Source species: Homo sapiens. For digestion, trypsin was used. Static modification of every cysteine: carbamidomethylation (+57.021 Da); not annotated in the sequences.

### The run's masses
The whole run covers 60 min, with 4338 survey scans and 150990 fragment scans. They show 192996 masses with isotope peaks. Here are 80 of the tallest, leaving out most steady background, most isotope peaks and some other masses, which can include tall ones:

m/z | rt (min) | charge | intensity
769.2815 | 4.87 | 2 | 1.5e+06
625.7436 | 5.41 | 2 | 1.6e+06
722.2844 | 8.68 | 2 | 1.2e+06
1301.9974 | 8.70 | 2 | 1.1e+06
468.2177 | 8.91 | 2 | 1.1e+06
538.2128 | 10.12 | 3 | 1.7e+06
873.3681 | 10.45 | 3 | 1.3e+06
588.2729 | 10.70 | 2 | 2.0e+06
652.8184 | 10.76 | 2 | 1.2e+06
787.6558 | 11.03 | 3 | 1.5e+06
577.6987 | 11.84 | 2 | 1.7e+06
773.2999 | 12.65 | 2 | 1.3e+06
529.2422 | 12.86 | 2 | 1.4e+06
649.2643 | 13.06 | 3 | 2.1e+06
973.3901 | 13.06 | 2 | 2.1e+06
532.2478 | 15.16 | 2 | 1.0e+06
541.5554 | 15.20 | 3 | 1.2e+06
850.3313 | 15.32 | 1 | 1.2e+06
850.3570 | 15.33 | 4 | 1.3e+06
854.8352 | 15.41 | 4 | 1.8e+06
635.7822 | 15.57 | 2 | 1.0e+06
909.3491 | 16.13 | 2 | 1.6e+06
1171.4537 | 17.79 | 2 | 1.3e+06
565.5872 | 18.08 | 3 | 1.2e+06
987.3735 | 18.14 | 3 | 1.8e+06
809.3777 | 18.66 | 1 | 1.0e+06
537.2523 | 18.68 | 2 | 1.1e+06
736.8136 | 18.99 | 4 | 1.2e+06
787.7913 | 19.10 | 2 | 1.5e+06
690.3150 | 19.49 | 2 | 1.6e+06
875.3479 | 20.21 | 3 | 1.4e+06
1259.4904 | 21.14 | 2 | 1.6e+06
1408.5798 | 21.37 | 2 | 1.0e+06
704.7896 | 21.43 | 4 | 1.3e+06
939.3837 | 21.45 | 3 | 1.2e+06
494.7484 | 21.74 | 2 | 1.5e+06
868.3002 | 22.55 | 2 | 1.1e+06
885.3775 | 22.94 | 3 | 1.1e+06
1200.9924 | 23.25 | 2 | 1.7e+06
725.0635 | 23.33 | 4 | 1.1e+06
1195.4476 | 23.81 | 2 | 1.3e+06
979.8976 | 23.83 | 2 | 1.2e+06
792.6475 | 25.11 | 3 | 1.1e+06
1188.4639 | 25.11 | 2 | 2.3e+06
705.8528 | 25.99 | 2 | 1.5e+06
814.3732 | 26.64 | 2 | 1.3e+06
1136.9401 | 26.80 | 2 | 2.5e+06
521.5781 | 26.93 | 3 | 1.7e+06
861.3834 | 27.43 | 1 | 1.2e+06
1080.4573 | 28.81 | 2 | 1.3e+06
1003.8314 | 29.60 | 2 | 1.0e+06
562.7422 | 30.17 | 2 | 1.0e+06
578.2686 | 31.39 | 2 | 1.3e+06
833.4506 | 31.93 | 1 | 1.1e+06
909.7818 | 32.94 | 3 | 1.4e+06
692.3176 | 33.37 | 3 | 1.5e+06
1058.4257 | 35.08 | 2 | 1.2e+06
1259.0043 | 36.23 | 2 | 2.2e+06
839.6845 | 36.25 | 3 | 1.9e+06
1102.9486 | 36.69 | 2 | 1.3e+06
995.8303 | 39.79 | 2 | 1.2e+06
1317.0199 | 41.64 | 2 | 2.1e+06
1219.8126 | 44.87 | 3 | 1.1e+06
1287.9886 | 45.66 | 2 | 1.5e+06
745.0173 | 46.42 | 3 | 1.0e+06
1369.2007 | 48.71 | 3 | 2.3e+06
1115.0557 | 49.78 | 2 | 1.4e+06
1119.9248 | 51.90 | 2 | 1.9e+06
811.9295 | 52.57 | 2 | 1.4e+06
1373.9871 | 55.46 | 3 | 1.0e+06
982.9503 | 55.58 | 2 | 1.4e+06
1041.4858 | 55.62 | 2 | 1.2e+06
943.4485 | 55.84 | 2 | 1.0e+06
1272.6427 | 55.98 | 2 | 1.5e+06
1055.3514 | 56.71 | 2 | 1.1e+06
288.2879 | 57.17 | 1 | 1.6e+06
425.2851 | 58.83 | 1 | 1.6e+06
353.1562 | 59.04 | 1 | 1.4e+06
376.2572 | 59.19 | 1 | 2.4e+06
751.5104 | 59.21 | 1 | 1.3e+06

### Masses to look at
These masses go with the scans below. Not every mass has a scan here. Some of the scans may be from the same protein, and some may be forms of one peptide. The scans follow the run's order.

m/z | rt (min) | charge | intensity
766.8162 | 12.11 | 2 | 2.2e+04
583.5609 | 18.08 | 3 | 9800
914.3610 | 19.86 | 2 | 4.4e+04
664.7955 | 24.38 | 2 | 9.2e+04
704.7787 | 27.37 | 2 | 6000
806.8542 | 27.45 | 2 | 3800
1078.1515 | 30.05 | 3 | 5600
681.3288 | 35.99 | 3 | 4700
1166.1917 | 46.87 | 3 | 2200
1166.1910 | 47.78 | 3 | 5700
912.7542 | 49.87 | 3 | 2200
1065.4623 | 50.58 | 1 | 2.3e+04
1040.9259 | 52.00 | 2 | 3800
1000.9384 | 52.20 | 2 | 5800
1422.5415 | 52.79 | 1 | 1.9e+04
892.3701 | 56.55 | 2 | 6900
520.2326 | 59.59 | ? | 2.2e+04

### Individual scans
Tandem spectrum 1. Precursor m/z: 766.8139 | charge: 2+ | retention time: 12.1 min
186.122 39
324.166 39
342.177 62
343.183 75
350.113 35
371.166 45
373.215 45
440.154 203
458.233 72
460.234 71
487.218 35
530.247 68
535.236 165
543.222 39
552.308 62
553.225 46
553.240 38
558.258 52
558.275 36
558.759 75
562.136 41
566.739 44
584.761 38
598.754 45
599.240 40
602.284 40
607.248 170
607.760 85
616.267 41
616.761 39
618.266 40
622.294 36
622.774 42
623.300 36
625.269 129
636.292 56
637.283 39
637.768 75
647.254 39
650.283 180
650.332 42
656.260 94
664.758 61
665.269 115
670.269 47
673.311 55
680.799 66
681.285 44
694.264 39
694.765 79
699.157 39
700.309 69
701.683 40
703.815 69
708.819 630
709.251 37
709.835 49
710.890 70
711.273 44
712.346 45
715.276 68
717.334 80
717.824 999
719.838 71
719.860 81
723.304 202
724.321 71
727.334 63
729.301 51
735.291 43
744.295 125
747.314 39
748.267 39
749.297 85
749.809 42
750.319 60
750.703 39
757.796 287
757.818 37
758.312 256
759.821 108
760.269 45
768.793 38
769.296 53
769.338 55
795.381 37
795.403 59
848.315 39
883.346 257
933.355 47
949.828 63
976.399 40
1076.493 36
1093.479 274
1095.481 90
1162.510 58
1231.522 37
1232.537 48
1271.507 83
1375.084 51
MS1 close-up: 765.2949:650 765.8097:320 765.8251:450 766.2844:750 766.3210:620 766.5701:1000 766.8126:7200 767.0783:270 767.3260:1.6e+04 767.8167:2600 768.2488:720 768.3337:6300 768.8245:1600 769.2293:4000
First choice: GKSS(+79.97)PICSTTGDDK (good, 90%); or GKS(+79.97)SPICSTTGDDK (speculative, 5%)
Too few site-determining ions to place the modification firmly.
Peak annotations (first sequence): b2 = 186.12, b4-98 = 342.18, b4 = 440.15, y5 = 535.24, b6-98 = 552.31, y6-18 = 618.27, a6 = 622.29, y12-98^2 = 625.27, y6 = 636.29, b6 = 650.28, b7-98 = 712.35, precursor-98^2 = 717.82, y7 = 723.30, y13-18^2 = 729.30, precursor-18^2 = 757.82, precursor-17^2 = 758.31, y8 = 883.35, y10 = 1093.48, y11-98 = 1162.51, b12 = 1271.51

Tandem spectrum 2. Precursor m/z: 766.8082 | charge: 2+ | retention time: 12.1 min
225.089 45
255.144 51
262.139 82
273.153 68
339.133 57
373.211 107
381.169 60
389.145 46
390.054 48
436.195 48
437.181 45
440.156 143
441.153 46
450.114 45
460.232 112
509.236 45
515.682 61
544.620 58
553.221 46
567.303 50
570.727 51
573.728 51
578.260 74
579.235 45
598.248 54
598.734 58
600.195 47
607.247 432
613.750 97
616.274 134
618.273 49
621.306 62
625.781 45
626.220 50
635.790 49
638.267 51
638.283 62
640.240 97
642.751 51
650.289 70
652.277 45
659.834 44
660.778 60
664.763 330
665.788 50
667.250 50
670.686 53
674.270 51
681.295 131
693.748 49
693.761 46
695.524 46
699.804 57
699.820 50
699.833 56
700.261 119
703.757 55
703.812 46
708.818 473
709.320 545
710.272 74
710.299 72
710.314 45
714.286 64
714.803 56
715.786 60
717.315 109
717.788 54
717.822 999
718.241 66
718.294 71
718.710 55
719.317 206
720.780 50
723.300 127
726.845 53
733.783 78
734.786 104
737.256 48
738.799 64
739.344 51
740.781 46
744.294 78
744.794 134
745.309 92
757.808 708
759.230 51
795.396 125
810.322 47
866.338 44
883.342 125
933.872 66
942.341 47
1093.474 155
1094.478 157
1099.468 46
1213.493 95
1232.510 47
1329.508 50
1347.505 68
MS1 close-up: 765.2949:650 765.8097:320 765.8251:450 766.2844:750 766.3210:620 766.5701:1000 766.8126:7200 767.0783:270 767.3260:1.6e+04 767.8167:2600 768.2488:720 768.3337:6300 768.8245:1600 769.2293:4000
The same precursor as scan 1 and at about the same time. The peaks in common include that scan's b4, b6, y8 and y10.
First choice: GKSS(+79.97)PICSTTGDDK (good, 90%); or GKS(+79.97)SPICSTTGDDK (speculative, 10%)
Too few site-determining ions to place the modification firmly.
Peak annotations (first sequence): b3-18 = 255.14, y2 = 262.14, b3 = 273.15, b4 = 440.16, y6-18 = 618.27, b6 = 650.29, y12^2 = 674.27, b13^2 = 693.76, precursor-98^2 = 717.82, precursor-18^2 = 757.81, b7 = 810.32, y8 = 883.34, y10 = 1093.47, y10 isotope = 1094.48, b10 = 1099.47, y12-18 = 1329.51, y12 = 1347.51

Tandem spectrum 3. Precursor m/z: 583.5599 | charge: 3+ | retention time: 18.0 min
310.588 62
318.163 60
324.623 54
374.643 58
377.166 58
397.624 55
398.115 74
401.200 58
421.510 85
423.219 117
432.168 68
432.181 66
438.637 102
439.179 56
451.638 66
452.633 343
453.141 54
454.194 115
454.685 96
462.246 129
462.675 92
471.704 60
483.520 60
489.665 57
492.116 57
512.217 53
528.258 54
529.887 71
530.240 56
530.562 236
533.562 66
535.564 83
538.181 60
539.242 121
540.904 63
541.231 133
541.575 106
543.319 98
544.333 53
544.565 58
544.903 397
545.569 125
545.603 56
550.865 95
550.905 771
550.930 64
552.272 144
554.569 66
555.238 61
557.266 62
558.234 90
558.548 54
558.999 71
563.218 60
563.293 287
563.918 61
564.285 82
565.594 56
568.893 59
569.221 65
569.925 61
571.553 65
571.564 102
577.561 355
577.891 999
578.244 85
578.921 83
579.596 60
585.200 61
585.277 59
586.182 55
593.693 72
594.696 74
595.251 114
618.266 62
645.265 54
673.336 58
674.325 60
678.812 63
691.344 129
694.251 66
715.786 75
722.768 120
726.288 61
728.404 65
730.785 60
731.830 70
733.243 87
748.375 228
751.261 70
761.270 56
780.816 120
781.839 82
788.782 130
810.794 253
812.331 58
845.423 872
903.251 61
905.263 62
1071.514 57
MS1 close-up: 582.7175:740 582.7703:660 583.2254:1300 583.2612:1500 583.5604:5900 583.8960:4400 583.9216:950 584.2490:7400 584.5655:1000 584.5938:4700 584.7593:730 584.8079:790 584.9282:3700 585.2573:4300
First choice: unassigned

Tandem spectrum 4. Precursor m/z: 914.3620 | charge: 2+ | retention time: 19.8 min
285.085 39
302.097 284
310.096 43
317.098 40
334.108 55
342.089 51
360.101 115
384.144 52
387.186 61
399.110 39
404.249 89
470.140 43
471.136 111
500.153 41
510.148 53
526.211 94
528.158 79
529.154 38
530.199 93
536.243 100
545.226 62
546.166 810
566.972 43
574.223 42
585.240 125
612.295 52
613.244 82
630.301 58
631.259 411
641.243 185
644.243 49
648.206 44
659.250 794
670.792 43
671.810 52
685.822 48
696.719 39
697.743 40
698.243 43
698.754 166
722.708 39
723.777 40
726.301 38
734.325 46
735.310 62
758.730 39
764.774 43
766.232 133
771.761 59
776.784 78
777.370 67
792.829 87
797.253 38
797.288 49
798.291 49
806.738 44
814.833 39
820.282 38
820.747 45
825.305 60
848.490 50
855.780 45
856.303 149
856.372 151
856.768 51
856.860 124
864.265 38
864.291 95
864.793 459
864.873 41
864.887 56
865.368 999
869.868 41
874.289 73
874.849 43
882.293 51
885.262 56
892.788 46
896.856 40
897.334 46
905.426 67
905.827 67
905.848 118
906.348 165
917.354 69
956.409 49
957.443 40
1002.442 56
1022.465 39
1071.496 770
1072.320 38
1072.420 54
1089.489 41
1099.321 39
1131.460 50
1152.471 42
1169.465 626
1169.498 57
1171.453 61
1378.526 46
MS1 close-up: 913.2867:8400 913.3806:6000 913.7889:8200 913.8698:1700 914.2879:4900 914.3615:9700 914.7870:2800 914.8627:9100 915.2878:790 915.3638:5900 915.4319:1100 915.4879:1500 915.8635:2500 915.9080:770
First choice: DEDEGIPS(+79.97)ENEEEKK (firm, 99%)
Peak annotations: DEG internal = 302.10, b3-18 = 342.09, b3 = 360.10, EEK internal = 387.19, y3 = 404.25, b4-18 = 471.14, b5-18 = 528.16, y9-98^2 = 536.24, b5 = 546.17, y9^2 = 585.24, a6 = 631.26, b6-18 = 641.24, b6 = 659.25, y12-98^2 = 685.82, y12-17^2 = 726.30, PS(+79.97)ENEE internal = 766.23, y14^2 = 856.86, precursor-98^2 = 865.37, y7 = 905.43, precursor-17^2 = 905.85, precursor-17^2 isotope = 906.35, y9-98 = 1071.50, y8 = 1072.42, y9 = 1169.47

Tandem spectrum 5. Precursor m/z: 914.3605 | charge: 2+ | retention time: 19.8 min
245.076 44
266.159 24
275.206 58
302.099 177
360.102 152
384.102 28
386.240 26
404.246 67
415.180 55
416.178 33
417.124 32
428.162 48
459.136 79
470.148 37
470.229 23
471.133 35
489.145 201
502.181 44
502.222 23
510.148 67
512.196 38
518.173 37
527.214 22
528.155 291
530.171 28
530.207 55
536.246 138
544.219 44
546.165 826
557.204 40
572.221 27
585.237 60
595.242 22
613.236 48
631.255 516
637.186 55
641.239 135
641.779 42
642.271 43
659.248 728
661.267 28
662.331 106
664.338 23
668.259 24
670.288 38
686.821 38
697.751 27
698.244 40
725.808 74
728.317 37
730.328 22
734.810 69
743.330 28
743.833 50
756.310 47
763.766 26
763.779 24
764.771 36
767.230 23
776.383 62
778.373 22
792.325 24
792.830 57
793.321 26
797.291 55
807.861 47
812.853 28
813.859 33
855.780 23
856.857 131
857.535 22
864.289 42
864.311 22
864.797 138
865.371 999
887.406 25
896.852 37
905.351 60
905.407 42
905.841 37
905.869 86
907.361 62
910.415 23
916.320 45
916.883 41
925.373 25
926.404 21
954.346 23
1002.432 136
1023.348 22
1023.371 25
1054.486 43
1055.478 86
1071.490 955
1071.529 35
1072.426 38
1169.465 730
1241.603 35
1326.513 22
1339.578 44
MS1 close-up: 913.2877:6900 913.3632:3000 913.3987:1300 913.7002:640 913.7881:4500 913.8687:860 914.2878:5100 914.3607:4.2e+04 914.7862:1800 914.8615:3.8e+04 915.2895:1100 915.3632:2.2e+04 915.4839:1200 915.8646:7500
Same precursor as scan 4 and at about the same time. Shared peaks include scan 4's b3, b5, b6, y3, y7, y8, y9 and y9^2.
First choice: DEDEGIPS(+79.97)ENEEEKK (firm, 99%)
Peak annotations: b2 = 245.08, y2 = 275.21, DEG internal = 302.10, b3 = 360.10, y3-18 = 386.24, y3 = 404.25, DEGI internal = 415.18, b4-18 = 471.13, b4 = 489.15, a5 = 518.17, b5-18 = 528.16, y9-98^2 = 536.25, b5 = 546.17, y9^2 = 585.24, a6 = 631.26, PS(+79.97)ENE internal = 637.19, b6-18 = 641.24, y10^2 = 641.78, b6 = 659.25, y5 = 662.33, y11^2 = 670.29, y12-18^2 = 725.81, y12^2 = 734.81, y13-98^2 = 743.33, y13-98^2 isotope = 743.83, b7 = 756.31, y6 = 776.38, y13^2 = 792.33, y14-98^2 = 807.86, precursor-98^2 = 865.37, y7-18 = 887.41, precursor-18^2 = 905.35, y7 = 905.41, precursor-17^2 = 905.84, y9-98 = 1071.49, y8 = 1072.43, y9 = 1169.47, y11-98 = 1241.60, y11 = 1339.58

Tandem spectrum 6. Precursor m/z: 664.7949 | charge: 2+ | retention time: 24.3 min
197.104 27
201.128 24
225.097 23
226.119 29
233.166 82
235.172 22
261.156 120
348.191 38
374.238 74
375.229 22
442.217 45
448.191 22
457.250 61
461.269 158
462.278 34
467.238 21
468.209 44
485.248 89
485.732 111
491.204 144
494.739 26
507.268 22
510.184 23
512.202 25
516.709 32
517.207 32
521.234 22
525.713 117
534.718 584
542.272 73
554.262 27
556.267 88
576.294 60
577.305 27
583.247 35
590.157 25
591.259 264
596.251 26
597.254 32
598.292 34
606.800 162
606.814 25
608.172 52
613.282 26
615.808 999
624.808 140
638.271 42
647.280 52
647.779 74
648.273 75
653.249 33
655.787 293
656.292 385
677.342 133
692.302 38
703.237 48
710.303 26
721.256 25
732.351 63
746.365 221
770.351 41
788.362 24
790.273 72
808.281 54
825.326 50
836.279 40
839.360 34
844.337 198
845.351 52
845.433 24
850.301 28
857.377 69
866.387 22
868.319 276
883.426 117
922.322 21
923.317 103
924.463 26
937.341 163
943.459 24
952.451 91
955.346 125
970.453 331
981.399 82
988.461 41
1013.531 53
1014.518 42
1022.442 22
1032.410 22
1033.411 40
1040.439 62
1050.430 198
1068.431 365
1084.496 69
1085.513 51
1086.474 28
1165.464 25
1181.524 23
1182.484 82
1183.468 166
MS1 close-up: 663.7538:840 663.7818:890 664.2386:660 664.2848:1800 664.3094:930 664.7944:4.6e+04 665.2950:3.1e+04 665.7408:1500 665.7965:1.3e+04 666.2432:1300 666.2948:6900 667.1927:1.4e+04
First choice: FLSHS(+79.97)TDSLNK (firm, 99%)
Peak annotations: SH-28 internal = 197.10, SH internal = 225.10, a2 = 233.17, b2 = 261.16, b3 = 348.19, y3 = 374.24, y8-98^2 = 442.22, a4 = 457.25, y4 = 461.27, b4-18 = 467.24, b4 = 485.25, b9-98^2 = 485.73, y8^2 = 491.20, b9-18^2 = 525.71, b9^2 = 534.72, y10-98^2 = 542.27, b5-98 = 554.26, y5 = 576.29, y10^2 = 591.26, precursor-98^2 = 615.81, precursor-18^2 = 655.79, precursor-17^2 = 656.29, y6 = 677.34, y7-98 = 746.37, b7-98 = 770.35, y7 = 844.34, b7-18 = 850.30, b8-98 = 857.38, b7 = 868.32, y8-98 = 883.43, b8-18 = 937.34, b8 = 955.35, b9-98 = 970.45, y8 = 981.40, a9 = 1040.44, b9-18 = 1050.43, b9 = 1068.43, b10-98 = 1084.50, b10-17 = 1165.46, y10 = 1181.52, b10 = 1182.48

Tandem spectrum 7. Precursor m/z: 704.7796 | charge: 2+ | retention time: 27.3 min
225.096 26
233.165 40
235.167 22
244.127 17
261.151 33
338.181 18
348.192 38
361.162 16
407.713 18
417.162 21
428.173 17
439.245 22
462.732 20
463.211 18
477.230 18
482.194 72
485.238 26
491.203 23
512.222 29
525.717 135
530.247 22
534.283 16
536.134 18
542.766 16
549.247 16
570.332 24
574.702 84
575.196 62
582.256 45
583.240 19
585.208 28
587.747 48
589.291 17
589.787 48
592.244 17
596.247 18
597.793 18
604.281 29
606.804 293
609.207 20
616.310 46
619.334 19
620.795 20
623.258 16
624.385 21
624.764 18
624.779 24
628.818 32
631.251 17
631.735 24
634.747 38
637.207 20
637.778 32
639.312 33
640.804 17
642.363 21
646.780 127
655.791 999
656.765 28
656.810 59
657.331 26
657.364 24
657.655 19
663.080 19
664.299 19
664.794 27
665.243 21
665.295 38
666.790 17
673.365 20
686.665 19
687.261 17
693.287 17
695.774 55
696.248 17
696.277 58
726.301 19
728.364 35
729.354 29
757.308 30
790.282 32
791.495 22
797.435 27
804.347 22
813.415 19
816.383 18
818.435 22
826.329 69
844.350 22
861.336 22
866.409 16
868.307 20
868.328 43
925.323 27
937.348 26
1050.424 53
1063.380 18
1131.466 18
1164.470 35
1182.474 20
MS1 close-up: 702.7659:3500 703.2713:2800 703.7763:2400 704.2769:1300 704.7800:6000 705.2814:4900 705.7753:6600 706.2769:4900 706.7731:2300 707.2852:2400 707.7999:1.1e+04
Relative to scan 6, this peptide measures about 79.97 Da heavier. Recurring here: scan 6's b3 and b7. Moved by the same mass, divided by the ion's charge: scan 6's b9^2 to 574.70, y6 to 757.31, y10^2 to 631.25.
First choice: FLSHS(+79.97)TDS(+79.97)LNK (fair, 65%); or FLS(+79.97)HSTDS(+79.97)LNK (speculative, 25%)
Too few site-determining ions to place the modification firmly.
Peak annotations (first sequence): SH internal = 225.10, a2 = 233.17, y2-17 = 244.13, y2 = 261.15, LSH internal = 338.18, b3 = 348.19, y8-98^2 = 482.19, b9-98^2 = 525.72, b9^2 = 574.70, y10-98^2 = 582.26, y10^2 = 631.25, b10^2 = 631.74, precursor-98^2 = 655.79, precursor-18^2 = 695.77, precursor-17^2 = 696.28, y6 = 757.31, y7-98 = 826.33, b7 = 868.33, b8-98 = 937.35, b9-98 = 1050.42, b10-98 = 1164.47

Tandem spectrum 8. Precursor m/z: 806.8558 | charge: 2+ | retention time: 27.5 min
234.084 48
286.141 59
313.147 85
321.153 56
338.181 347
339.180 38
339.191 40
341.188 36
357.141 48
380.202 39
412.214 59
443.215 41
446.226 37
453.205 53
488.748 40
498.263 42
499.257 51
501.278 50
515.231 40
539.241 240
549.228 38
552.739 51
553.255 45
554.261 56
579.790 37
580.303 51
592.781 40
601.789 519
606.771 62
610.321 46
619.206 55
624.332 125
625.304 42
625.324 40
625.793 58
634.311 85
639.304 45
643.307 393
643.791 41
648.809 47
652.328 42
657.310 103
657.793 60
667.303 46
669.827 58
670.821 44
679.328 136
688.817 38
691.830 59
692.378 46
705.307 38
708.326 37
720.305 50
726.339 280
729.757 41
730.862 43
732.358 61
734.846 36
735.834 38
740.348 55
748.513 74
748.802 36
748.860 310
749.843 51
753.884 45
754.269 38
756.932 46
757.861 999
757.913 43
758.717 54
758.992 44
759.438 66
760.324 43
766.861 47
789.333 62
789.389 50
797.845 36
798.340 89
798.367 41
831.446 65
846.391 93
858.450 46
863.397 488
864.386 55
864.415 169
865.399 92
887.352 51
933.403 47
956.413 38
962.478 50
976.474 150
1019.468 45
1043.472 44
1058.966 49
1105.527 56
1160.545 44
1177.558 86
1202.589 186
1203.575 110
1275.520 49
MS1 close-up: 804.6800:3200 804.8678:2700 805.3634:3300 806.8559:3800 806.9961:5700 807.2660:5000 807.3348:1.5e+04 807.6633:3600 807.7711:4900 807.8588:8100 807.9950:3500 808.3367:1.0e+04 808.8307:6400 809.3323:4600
First choice: GTAT(+79.97)PELHTATDYR (firm, 98%)
Peak annotations: b4-98 = 313.15, y2-17 = 321.15, y2 = 338.18, y3 = 453.21, y8^2 = 488.75, b6-98 = 539.24, y4 = 554.26, y10-18^2 = 592.78, y10^2 = 601.79, b6-18 = 619.21, y5 = 625.30, y11-98^2 = 643.31, b7-98 = 652.33, b13-98^2 = 670.82, y6-18 = 708.33, y6 = 726.34, precursor-98^2 = 757.86, b8-98 = 789.39, precursor-18^2 = 797.85, precursor-17^2 = 798.34, y7 = 863.40, b8 = 887.35, y8 = 976.47, y9 = 1105.53, b12-98 = 1177.56, y10 = 1202.59, b12 = 1275.52

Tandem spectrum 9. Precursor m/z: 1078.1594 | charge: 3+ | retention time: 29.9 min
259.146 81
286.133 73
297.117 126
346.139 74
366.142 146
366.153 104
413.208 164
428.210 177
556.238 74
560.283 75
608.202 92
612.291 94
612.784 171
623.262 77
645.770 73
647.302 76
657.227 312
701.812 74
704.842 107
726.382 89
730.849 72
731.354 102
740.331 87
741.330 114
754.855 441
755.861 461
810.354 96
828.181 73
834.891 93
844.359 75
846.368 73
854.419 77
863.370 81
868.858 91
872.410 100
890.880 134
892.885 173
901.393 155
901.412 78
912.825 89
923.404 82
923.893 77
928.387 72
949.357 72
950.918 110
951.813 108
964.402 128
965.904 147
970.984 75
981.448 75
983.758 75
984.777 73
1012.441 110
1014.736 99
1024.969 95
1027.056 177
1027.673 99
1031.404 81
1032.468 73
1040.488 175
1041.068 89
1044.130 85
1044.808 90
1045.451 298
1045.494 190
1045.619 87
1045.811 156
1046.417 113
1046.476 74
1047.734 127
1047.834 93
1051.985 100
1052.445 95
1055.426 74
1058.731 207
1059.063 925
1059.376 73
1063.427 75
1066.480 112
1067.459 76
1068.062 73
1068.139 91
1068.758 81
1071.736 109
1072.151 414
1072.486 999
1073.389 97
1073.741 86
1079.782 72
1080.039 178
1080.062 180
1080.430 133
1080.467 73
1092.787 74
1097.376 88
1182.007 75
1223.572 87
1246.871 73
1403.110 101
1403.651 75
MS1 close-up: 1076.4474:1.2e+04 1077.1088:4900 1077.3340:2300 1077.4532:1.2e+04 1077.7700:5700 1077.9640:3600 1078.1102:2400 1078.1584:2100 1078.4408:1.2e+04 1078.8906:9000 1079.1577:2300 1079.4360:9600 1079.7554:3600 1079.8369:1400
First choice: ENALSSGTLQEEQRT(+79.97)PPPGQDTQQFHEK (speculative, 35%); or ENALS(+79.97)SGTLQEEQRTPPPGQDTQQFHEK (speculative, 25%); or ENALSS(+79.97)GTLQEEQRTPPPGQDTQQFHEK (speculative, 20%); or ENALSSGT(+79.97)LQEEQRTPPPGQDTQQFHEK (speculative, 5%)
Too few site-determining ions to place the modification firmly.
Peak annotations (first sequence): b3-18 = 297.12, y3 = 413.21, b4 = 428.21, y4 = 560.28, y13^2 = 754.86, y15^2 = 923.40, b17-18^2 = 950.92, y8 = 1032.47, precursor-98^3 = 1045.49, y17^2 = 1051.99, precursor-18^3 = 1072.15, precursor-17^3 = 1072.49, y24^2 = 1403.11

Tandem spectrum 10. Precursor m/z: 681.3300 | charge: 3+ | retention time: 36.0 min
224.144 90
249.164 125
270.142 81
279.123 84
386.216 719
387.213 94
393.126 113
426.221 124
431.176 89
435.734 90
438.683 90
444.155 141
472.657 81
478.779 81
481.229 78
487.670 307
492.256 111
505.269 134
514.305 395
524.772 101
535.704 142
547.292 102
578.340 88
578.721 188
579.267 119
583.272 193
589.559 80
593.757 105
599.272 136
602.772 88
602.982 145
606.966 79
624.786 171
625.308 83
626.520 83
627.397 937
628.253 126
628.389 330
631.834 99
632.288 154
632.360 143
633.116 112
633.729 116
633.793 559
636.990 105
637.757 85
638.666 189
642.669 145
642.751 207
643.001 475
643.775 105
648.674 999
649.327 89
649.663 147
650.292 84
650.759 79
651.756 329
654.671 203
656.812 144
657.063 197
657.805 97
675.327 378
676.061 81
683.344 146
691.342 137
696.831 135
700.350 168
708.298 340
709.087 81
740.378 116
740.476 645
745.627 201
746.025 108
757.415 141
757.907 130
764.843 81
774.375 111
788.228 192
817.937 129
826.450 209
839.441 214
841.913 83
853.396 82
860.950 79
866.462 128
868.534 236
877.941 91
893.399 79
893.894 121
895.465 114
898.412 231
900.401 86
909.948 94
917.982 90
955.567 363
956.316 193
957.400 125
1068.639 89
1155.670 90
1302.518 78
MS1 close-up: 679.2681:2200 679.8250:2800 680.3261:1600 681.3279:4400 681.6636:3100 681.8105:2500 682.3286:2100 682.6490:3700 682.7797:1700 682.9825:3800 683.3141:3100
First choice: HS(+79.97)SHGSDVSLSQILKPNR (tentative, 60%); or HSS(+79.97)HGSDVSLSQILKPNR (speculative, 35%)
Too few site-determining ions to place the modification firmly.
Peak annotations (first sequence): y3 = 386.22, b4-98 = 431.18, b9-98^2 = 438.68, b8^2 = 444.16, b9^2 = 487.67, y4 = 514.31, y10^2 = 578.34, b11-18^2 = 578.72, b12-98^2 = 602.77, y5 = 627.40, b12-18^2 = 642.75, precursor-98^3 = 648.67, b12^2 = 651.76, precursor-18^3 = 675.33, b13^2 = 708.30, y6 = 740.48, y14^2 = 757.42, b14^2 = 764.84, b7 = 788.23, y16-17^2 = 860.95, y7 = 868.53, y8 = 955.57, b9-18 = 956.32, y9 = 1068.64, y10 = 1155.67, b12 = 1302.52

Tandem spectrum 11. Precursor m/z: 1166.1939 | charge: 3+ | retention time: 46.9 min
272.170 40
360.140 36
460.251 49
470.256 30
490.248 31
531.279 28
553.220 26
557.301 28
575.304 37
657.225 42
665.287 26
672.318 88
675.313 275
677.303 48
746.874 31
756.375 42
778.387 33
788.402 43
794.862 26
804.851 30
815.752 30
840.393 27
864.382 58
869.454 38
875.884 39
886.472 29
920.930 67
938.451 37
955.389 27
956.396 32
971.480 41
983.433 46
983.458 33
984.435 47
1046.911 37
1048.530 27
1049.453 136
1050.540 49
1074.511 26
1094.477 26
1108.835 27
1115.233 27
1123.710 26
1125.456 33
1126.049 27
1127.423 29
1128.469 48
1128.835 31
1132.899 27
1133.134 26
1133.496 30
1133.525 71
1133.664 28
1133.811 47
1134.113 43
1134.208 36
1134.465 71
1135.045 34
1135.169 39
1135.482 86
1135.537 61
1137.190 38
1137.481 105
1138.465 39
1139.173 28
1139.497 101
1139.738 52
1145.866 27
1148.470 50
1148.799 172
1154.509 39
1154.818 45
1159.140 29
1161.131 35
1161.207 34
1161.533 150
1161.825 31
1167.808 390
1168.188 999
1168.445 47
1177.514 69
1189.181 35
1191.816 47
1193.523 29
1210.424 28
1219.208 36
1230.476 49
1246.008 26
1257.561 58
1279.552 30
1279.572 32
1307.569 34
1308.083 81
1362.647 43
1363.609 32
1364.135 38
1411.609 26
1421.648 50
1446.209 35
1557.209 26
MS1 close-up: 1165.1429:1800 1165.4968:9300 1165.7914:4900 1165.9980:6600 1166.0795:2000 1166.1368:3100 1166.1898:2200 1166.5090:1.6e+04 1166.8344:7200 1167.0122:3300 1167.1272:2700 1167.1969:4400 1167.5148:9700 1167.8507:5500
First choice: KGEEVEPAPIVDSGTVSDQDSCLQS(+79.97)LPDCGVK (good, 85%)
Peak annotations: b11^2 = 575.30, b6 = 672.32, y6 = 675.31, b15-17^2 = 746.87, y7 = 788.40, y14-98^2 = 794.86, b8 = 840.39, y8 = 955.39, y8 isotope = 956.40, b10 = 1050.54, precursor-98^3 = 1133.53, b26-98^2 = 1362.65, y26-98^2 = 1364.14, b26^2 = 1411.61

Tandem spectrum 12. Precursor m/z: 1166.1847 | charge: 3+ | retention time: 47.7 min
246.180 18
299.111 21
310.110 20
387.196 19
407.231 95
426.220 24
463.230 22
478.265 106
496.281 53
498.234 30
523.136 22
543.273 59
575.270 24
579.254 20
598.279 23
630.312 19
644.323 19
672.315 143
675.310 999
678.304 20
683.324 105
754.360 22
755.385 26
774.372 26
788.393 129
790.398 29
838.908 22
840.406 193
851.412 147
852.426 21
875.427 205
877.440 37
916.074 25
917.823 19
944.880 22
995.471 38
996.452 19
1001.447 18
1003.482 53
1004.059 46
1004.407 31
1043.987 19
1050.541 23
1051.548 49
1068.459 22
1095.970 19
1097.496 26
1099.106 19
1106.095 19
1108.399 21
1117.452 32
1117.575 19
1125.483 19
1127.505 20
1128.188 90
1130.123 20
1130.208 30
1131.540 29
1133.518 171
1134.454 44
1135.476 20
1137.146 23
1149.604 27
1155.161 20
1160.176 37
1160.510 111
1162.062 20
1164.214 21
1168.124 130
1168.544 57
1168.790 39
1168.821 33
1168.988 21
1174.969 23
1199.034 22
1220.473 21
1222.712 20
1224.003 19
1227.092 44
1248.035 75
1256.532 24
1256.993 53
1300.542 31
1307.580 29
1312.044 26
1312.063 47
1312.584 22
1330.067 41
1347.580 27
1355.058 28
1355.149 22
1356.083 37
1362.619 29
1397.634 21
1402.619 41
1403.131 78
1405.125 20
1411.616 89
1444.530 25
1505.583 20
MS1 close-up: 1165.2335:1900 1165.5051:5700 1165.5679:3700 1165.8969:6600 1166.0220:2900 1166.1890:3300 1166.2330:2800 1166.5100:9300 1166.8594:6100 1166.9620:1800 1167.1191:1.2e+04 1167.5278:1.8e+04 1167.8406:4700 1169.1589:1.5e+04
The same precursor as scan 11. A modification may sit on another residue here, which would move the fragments between the two sites. Shared peaks include that scan's b6, b8, b10, b26^2, y6 and y7.
First choice: KGEEVEPAPIVDSGTVSDQDS(+79.97)CLQSLPDCGVK (tentative, 60%); or KGEEVEPAPIVDSGTVS(+79.97)DQDSCLQSLPDCGVK (speculative, 20%); or KGEEVEPAPIVDS(+79.97)GTVSDQDSCLQSLPDCGVK (speculative, 5%)
Too few site-determining ions to place the modification firmly.
Peak annotations (first sequence): y2 = 246.18, y4 = 463.23, b5 = 543.27, a6 = 644.32, b6 = 672.32, y6 = 675.31, y7 = 788.39, b8 = 840.41, y8 = 875.43, y9 = 1003.48, b10 = 1050.54, y21-98^2 = 1125.48, precursor-98^3 = 1133.52, b11 = 1149.60, precursor-18^3 = 1160.18, precursor-17^3 = 1160.51, y22^2 = 1224.00, y25-17^2 = 1356.08, b26-98^2 = 1362.62, b26-18^2 = 1402.62, b26-18^2 isotope = 1403.13, b26^2 = 1411.62

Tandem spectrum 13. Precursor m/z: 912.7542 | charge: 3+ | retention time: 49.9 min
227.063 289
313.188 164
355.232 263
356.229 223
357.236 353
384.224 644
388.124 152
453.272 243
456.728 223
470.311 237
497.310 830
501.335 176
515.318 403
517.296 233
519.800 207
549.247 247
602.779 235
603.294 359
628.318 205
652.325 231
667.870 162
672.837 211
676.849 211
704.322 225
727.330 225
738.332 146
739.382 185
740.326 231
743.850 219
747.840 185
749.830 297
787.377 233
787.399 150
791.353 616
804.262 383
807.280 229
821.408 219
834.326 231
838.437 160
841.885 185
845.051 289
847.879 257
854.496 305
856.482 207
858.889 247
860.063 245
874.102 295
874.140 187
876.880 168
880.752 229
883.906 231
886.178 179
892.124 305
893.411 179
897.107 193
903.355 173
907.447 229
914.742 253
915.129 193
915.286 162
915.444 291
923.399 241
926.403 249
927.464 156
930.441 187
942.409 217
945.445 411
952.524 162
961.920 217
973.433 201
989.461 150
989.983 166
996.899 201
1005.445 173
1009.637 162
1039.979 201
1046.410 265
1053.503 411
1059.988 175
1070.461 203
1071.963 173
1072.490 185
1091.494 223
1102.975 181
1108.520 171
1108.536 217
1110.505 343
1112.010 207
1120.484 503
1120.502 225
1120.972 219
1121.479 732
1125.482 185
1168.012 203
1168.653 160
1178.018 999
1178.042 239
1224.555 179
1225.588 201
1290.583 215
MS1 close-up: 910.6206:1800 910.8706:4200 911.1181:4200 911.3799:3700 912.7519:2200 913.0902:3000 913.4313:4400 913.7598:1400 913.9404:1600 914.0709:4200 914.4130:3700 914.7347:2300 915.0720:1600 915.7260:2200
First choice: AAGALLTEGEACHM(+15.99)SLSS(+79.97)PELGPLTK (tentative, 50%); or AAGALLTEGEACHM(+15.99)SLS(+79.97)SPELGPLTK (speculative, 35%)
Too few site-determining ions to place the modification firmly.
Peak annotations (first sequence): a5 = 356.23, b5 = 384.22, b6 = 497.31, y5 = 515.32, y8 = 854.50, y15^2 = 876.88, y18-64^2 = 973.43, y18^2 = 1005.45, y10-17 = 1091.49, y10 = 1108.54, y20^2 = 1120.48, y21-18^2 = 1168.01, y22-18^2 = 1224.56

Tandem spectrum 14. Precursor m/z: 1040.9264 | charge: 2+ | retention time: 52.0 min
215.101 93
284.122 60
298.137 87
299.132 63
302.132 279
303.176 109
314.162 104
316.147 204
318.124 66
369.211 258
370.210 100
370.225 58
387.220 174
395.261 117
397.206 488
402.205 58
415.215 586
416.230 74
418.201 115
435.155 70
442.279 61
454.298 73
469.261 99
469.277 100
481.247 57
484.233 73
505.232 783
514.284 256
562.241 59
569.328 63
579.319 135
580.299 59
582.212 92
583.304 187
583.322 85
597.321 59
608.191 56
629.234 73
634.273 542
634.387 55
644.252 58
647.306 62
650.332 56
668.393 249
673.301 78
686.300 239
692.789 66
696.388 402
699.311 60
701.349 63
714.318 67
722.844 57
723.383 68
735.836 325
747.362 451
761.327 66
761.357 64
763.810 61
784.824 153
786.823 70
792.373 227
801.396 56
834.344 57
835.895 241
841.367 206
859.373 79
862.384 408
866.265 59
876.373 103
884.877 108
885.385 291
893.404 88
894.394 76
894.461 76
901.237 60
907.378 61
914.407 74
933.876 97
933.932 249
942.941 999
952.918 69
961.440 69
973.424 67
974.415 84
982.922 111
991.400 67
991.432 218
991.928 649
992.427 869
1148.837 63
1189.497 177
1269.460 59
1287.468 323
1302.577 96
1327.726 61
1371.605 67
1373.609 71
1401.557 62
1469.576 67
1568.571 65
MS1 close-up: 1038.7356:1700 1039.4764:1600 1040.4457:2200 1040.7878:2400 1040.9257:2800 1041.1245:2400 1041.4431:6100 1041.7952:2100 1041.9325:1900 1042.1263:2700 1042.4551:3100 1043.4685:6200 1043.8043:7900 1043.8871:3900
First choice: VDSLVS(+79.97)LS(+79.97)EEDLESDQR (firm, 99%)
Peak annotations: b2 = 215.10, b3-18 = 284.12, DSL-18 internal = 298.14, b3 = 302.13, y2 = 303.18, DSL internal = 316.15, a4 = 387.22, b4-18 = 397.21, b4 = 415.22, y3 = 418.20, y4 = 505.23, b5 = 514.28, b6-98 = 583.30, y5 = 634.27, b7-98 = 696.39, y6 = 747.36, y13-98^2 = 784.82, y14-98^2 = 841.37, y7 = 862.38, y15-98^2 = 884.88, y15^2 = 933.88, y8-18 = 973.42, y8 = 991.43, precursor-98^2 = 991.93, b9-98 = 992.43, y10-98 = 1189.50, y10-18 = 1269.46, y10 = 1287.47, y11-98 = 1302.58, y12-98 = 1469.58

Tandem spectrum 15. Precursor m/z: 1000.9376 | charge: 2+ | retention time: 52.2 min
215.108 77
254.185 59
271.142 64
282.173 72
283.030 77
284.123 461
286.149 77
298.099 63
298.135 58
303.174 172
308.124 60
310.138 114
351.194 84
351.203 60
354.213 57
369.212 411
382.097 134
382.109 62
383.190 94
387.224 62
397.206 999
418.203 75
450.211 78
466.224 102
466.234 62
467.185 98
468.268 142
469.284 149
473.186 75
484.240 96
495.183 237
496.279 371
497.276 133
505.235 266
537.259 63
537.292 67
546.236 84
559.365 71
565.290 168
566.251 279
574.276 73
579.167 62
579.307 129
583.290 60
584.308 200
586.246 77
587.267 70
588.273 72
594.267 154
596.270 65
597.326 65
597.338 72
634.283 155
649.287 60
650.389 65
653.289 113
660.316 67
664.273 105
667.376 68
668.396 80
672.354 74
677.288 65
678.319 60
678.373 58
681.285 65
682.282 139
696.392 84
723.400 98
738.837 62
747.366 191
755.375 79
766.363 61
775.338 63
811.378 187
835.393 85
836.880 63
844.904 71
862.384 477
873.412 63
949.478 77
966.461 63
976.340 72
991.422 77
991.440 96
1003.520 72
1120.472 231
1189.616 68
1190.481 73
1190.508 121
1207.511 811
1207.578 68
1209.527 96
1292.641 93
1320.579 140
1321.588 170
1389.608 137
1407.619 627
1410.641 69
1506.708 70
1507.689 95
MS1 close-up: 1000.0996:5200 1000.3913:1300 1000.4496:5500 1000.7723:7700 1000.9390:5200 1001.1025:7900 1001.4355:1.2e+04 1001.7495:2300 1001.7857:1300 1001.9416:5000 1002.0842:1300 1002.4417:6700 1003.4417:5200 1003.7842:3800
Against scan 14, the neutral mass is about 79.98 Da lighter. Recurring here: scan 14's y2, y3, y4, y5, y6, y7 and y8. Shifted by that mass: that scan's y10 to 1207.51.
First choice: VDS(+79.97)LVSLSEEDLESDQR (firm, 99%)
Peak annotations: DS(+79.97) internal = 283.03, b3-98 = 284.12, y2-17 = 286.15, y2 = 303.17, b3 = 382.10, VSLS internal = 387.22, b4-98 = 397.21, y3 = 418.20, a4 = 467.19, b4 = 495.18, b5-98 = 496.28, y4 = 505.24, y5 = 634.28, a6 = 653.29, b6 = 681.29, b7-98 = 696.39, y6 = 747.37, y15-98^2 = 844.90, y7 = 862.38, y8 = 991.44, y9 = 1120.47, y10-17 = 1190.48, y10 = 1207.51, y11 = 1320.58, y11 isotope = 1321.59, y12-18 = 1389.61, y12 = 1407.62, y13 = 1506.71

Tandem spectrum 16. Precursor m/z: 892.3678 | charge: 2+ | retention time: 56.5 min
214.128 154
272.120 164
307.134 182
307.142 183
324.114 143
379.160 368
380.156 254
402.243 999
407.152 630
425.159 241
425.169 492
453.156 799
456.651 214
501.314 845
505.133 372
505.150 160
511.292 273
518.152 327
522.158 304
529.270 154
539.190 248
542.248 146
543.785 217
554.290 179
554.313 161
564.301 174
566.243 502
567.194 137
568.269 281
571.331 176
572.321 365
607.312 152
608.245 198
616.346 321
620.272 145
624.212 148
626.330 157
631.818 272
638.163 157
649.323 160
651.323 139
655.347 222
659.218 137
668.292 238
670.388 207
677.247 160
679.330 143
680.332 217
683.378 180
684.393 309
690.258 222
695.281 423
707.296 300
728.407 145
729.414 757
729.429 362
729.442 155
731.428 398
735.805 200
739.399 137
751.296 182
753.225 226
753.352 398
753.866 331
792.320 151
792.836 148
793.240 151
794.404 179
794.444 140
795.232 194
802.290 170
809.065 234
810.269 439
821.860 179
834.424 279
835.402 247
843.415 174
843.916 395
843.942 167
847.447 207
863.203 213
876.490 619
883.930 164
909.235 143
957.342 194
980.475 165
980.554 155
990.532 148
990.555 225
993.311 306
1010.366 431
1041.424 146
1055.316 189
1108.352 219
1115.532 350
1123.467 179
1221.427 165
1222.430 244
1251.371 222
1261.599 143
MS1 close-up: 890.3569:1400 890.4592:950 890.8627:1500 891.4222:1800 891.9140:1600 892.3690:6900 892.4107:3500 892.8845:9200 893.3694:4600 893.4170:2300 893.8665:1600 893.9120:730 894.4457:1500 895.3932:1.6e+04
First choice: (-17.03)-QS(+79.97)PECENFLDVGLGR (firm, 99%)
Peak annotations: y2-18 = 214.13, y4 = 402.24, b4-98 = 407.15, y5 = 501.31, b4 = 505.13, b5-98 = 567.19, y6 = 616.35, y7 = 729.43, y13^2 = 753.35, b7-98 = 810.27, y8 = 876.49, b8-98 = 957.34, y9 = 990.53, b8 = 1055.32, y11-18 = 1261.60

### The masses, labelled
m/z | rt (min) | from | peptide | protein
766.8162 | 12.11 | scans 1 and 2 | GKSS(+79.97)PICSTTGDDK (site uncertain) | AKAP13
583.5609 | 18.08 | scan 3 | no label | -
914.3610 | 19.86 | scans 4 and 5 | DEDEGIPS(+79.97)ENEEEKK | AKAP13
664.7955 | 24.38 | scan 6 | FLSHS(+79.97)TDSLNK | AKAP13
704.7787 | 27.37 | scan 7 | FLSHS(+79.97)TDS(+79.97)LNK (site uncertain) | AKAP13
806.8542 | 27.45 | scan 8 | GTAT(+79.97)PELHTATDYR | AKAP13
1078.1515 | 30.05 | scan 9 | ENALSSGTLQEEQRT(+79.97)PPPGQDTQQFHEK (site uncertain) | AKAP13
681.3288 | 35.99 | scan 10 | HS(+79.97)SHGSDVSLSQILKPNR (site uncertain) | AKAP13
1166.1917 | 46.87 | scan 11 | KGEEVEPAPIVDSGTVSDQDSCLQS(+79.97)LPDCGVK | AKAP13
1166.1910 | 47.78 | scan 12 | KGEEVEPAPIVDSGTVSDQDS(+79.97)CLQSLPDCGVK (site uncertain) | AKAP13
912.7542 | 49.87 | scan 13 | AAGALLTEGEACHM(+15.99)SLSS(+79.97)PELGPLTK (site uncertain) | AKAP13
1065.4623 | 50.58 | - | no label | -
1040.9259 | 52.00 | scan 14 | VDSLVS(+79.97)LS(+79.97)EEDLESDQR | AKAP13
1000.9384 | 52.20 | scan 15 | VDS(+79.97)LVSLSEEDLESDQR | AKAP13
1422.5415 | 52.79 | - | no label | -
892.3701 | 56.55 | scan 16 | (-17.03)-QS(+79.97)PECENFLDVGLGR | AKAP13
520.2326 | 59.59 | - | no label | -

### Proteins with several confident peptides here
- Scans 1, 2, 4, 5, 6, 7, 8, 9, 10, 11, 12, 13, 14, 15 and 16: 10 peptides of A-kinase anchor protein 13 (AKAP13, Q12802). These scans cover residues 379-410, 647-660, 812-825, 939-966, 1265-1290, 1410-1424, 1484-1501, 1640-1656, 1925-1935 and 2338-2352 of its 2813 residues.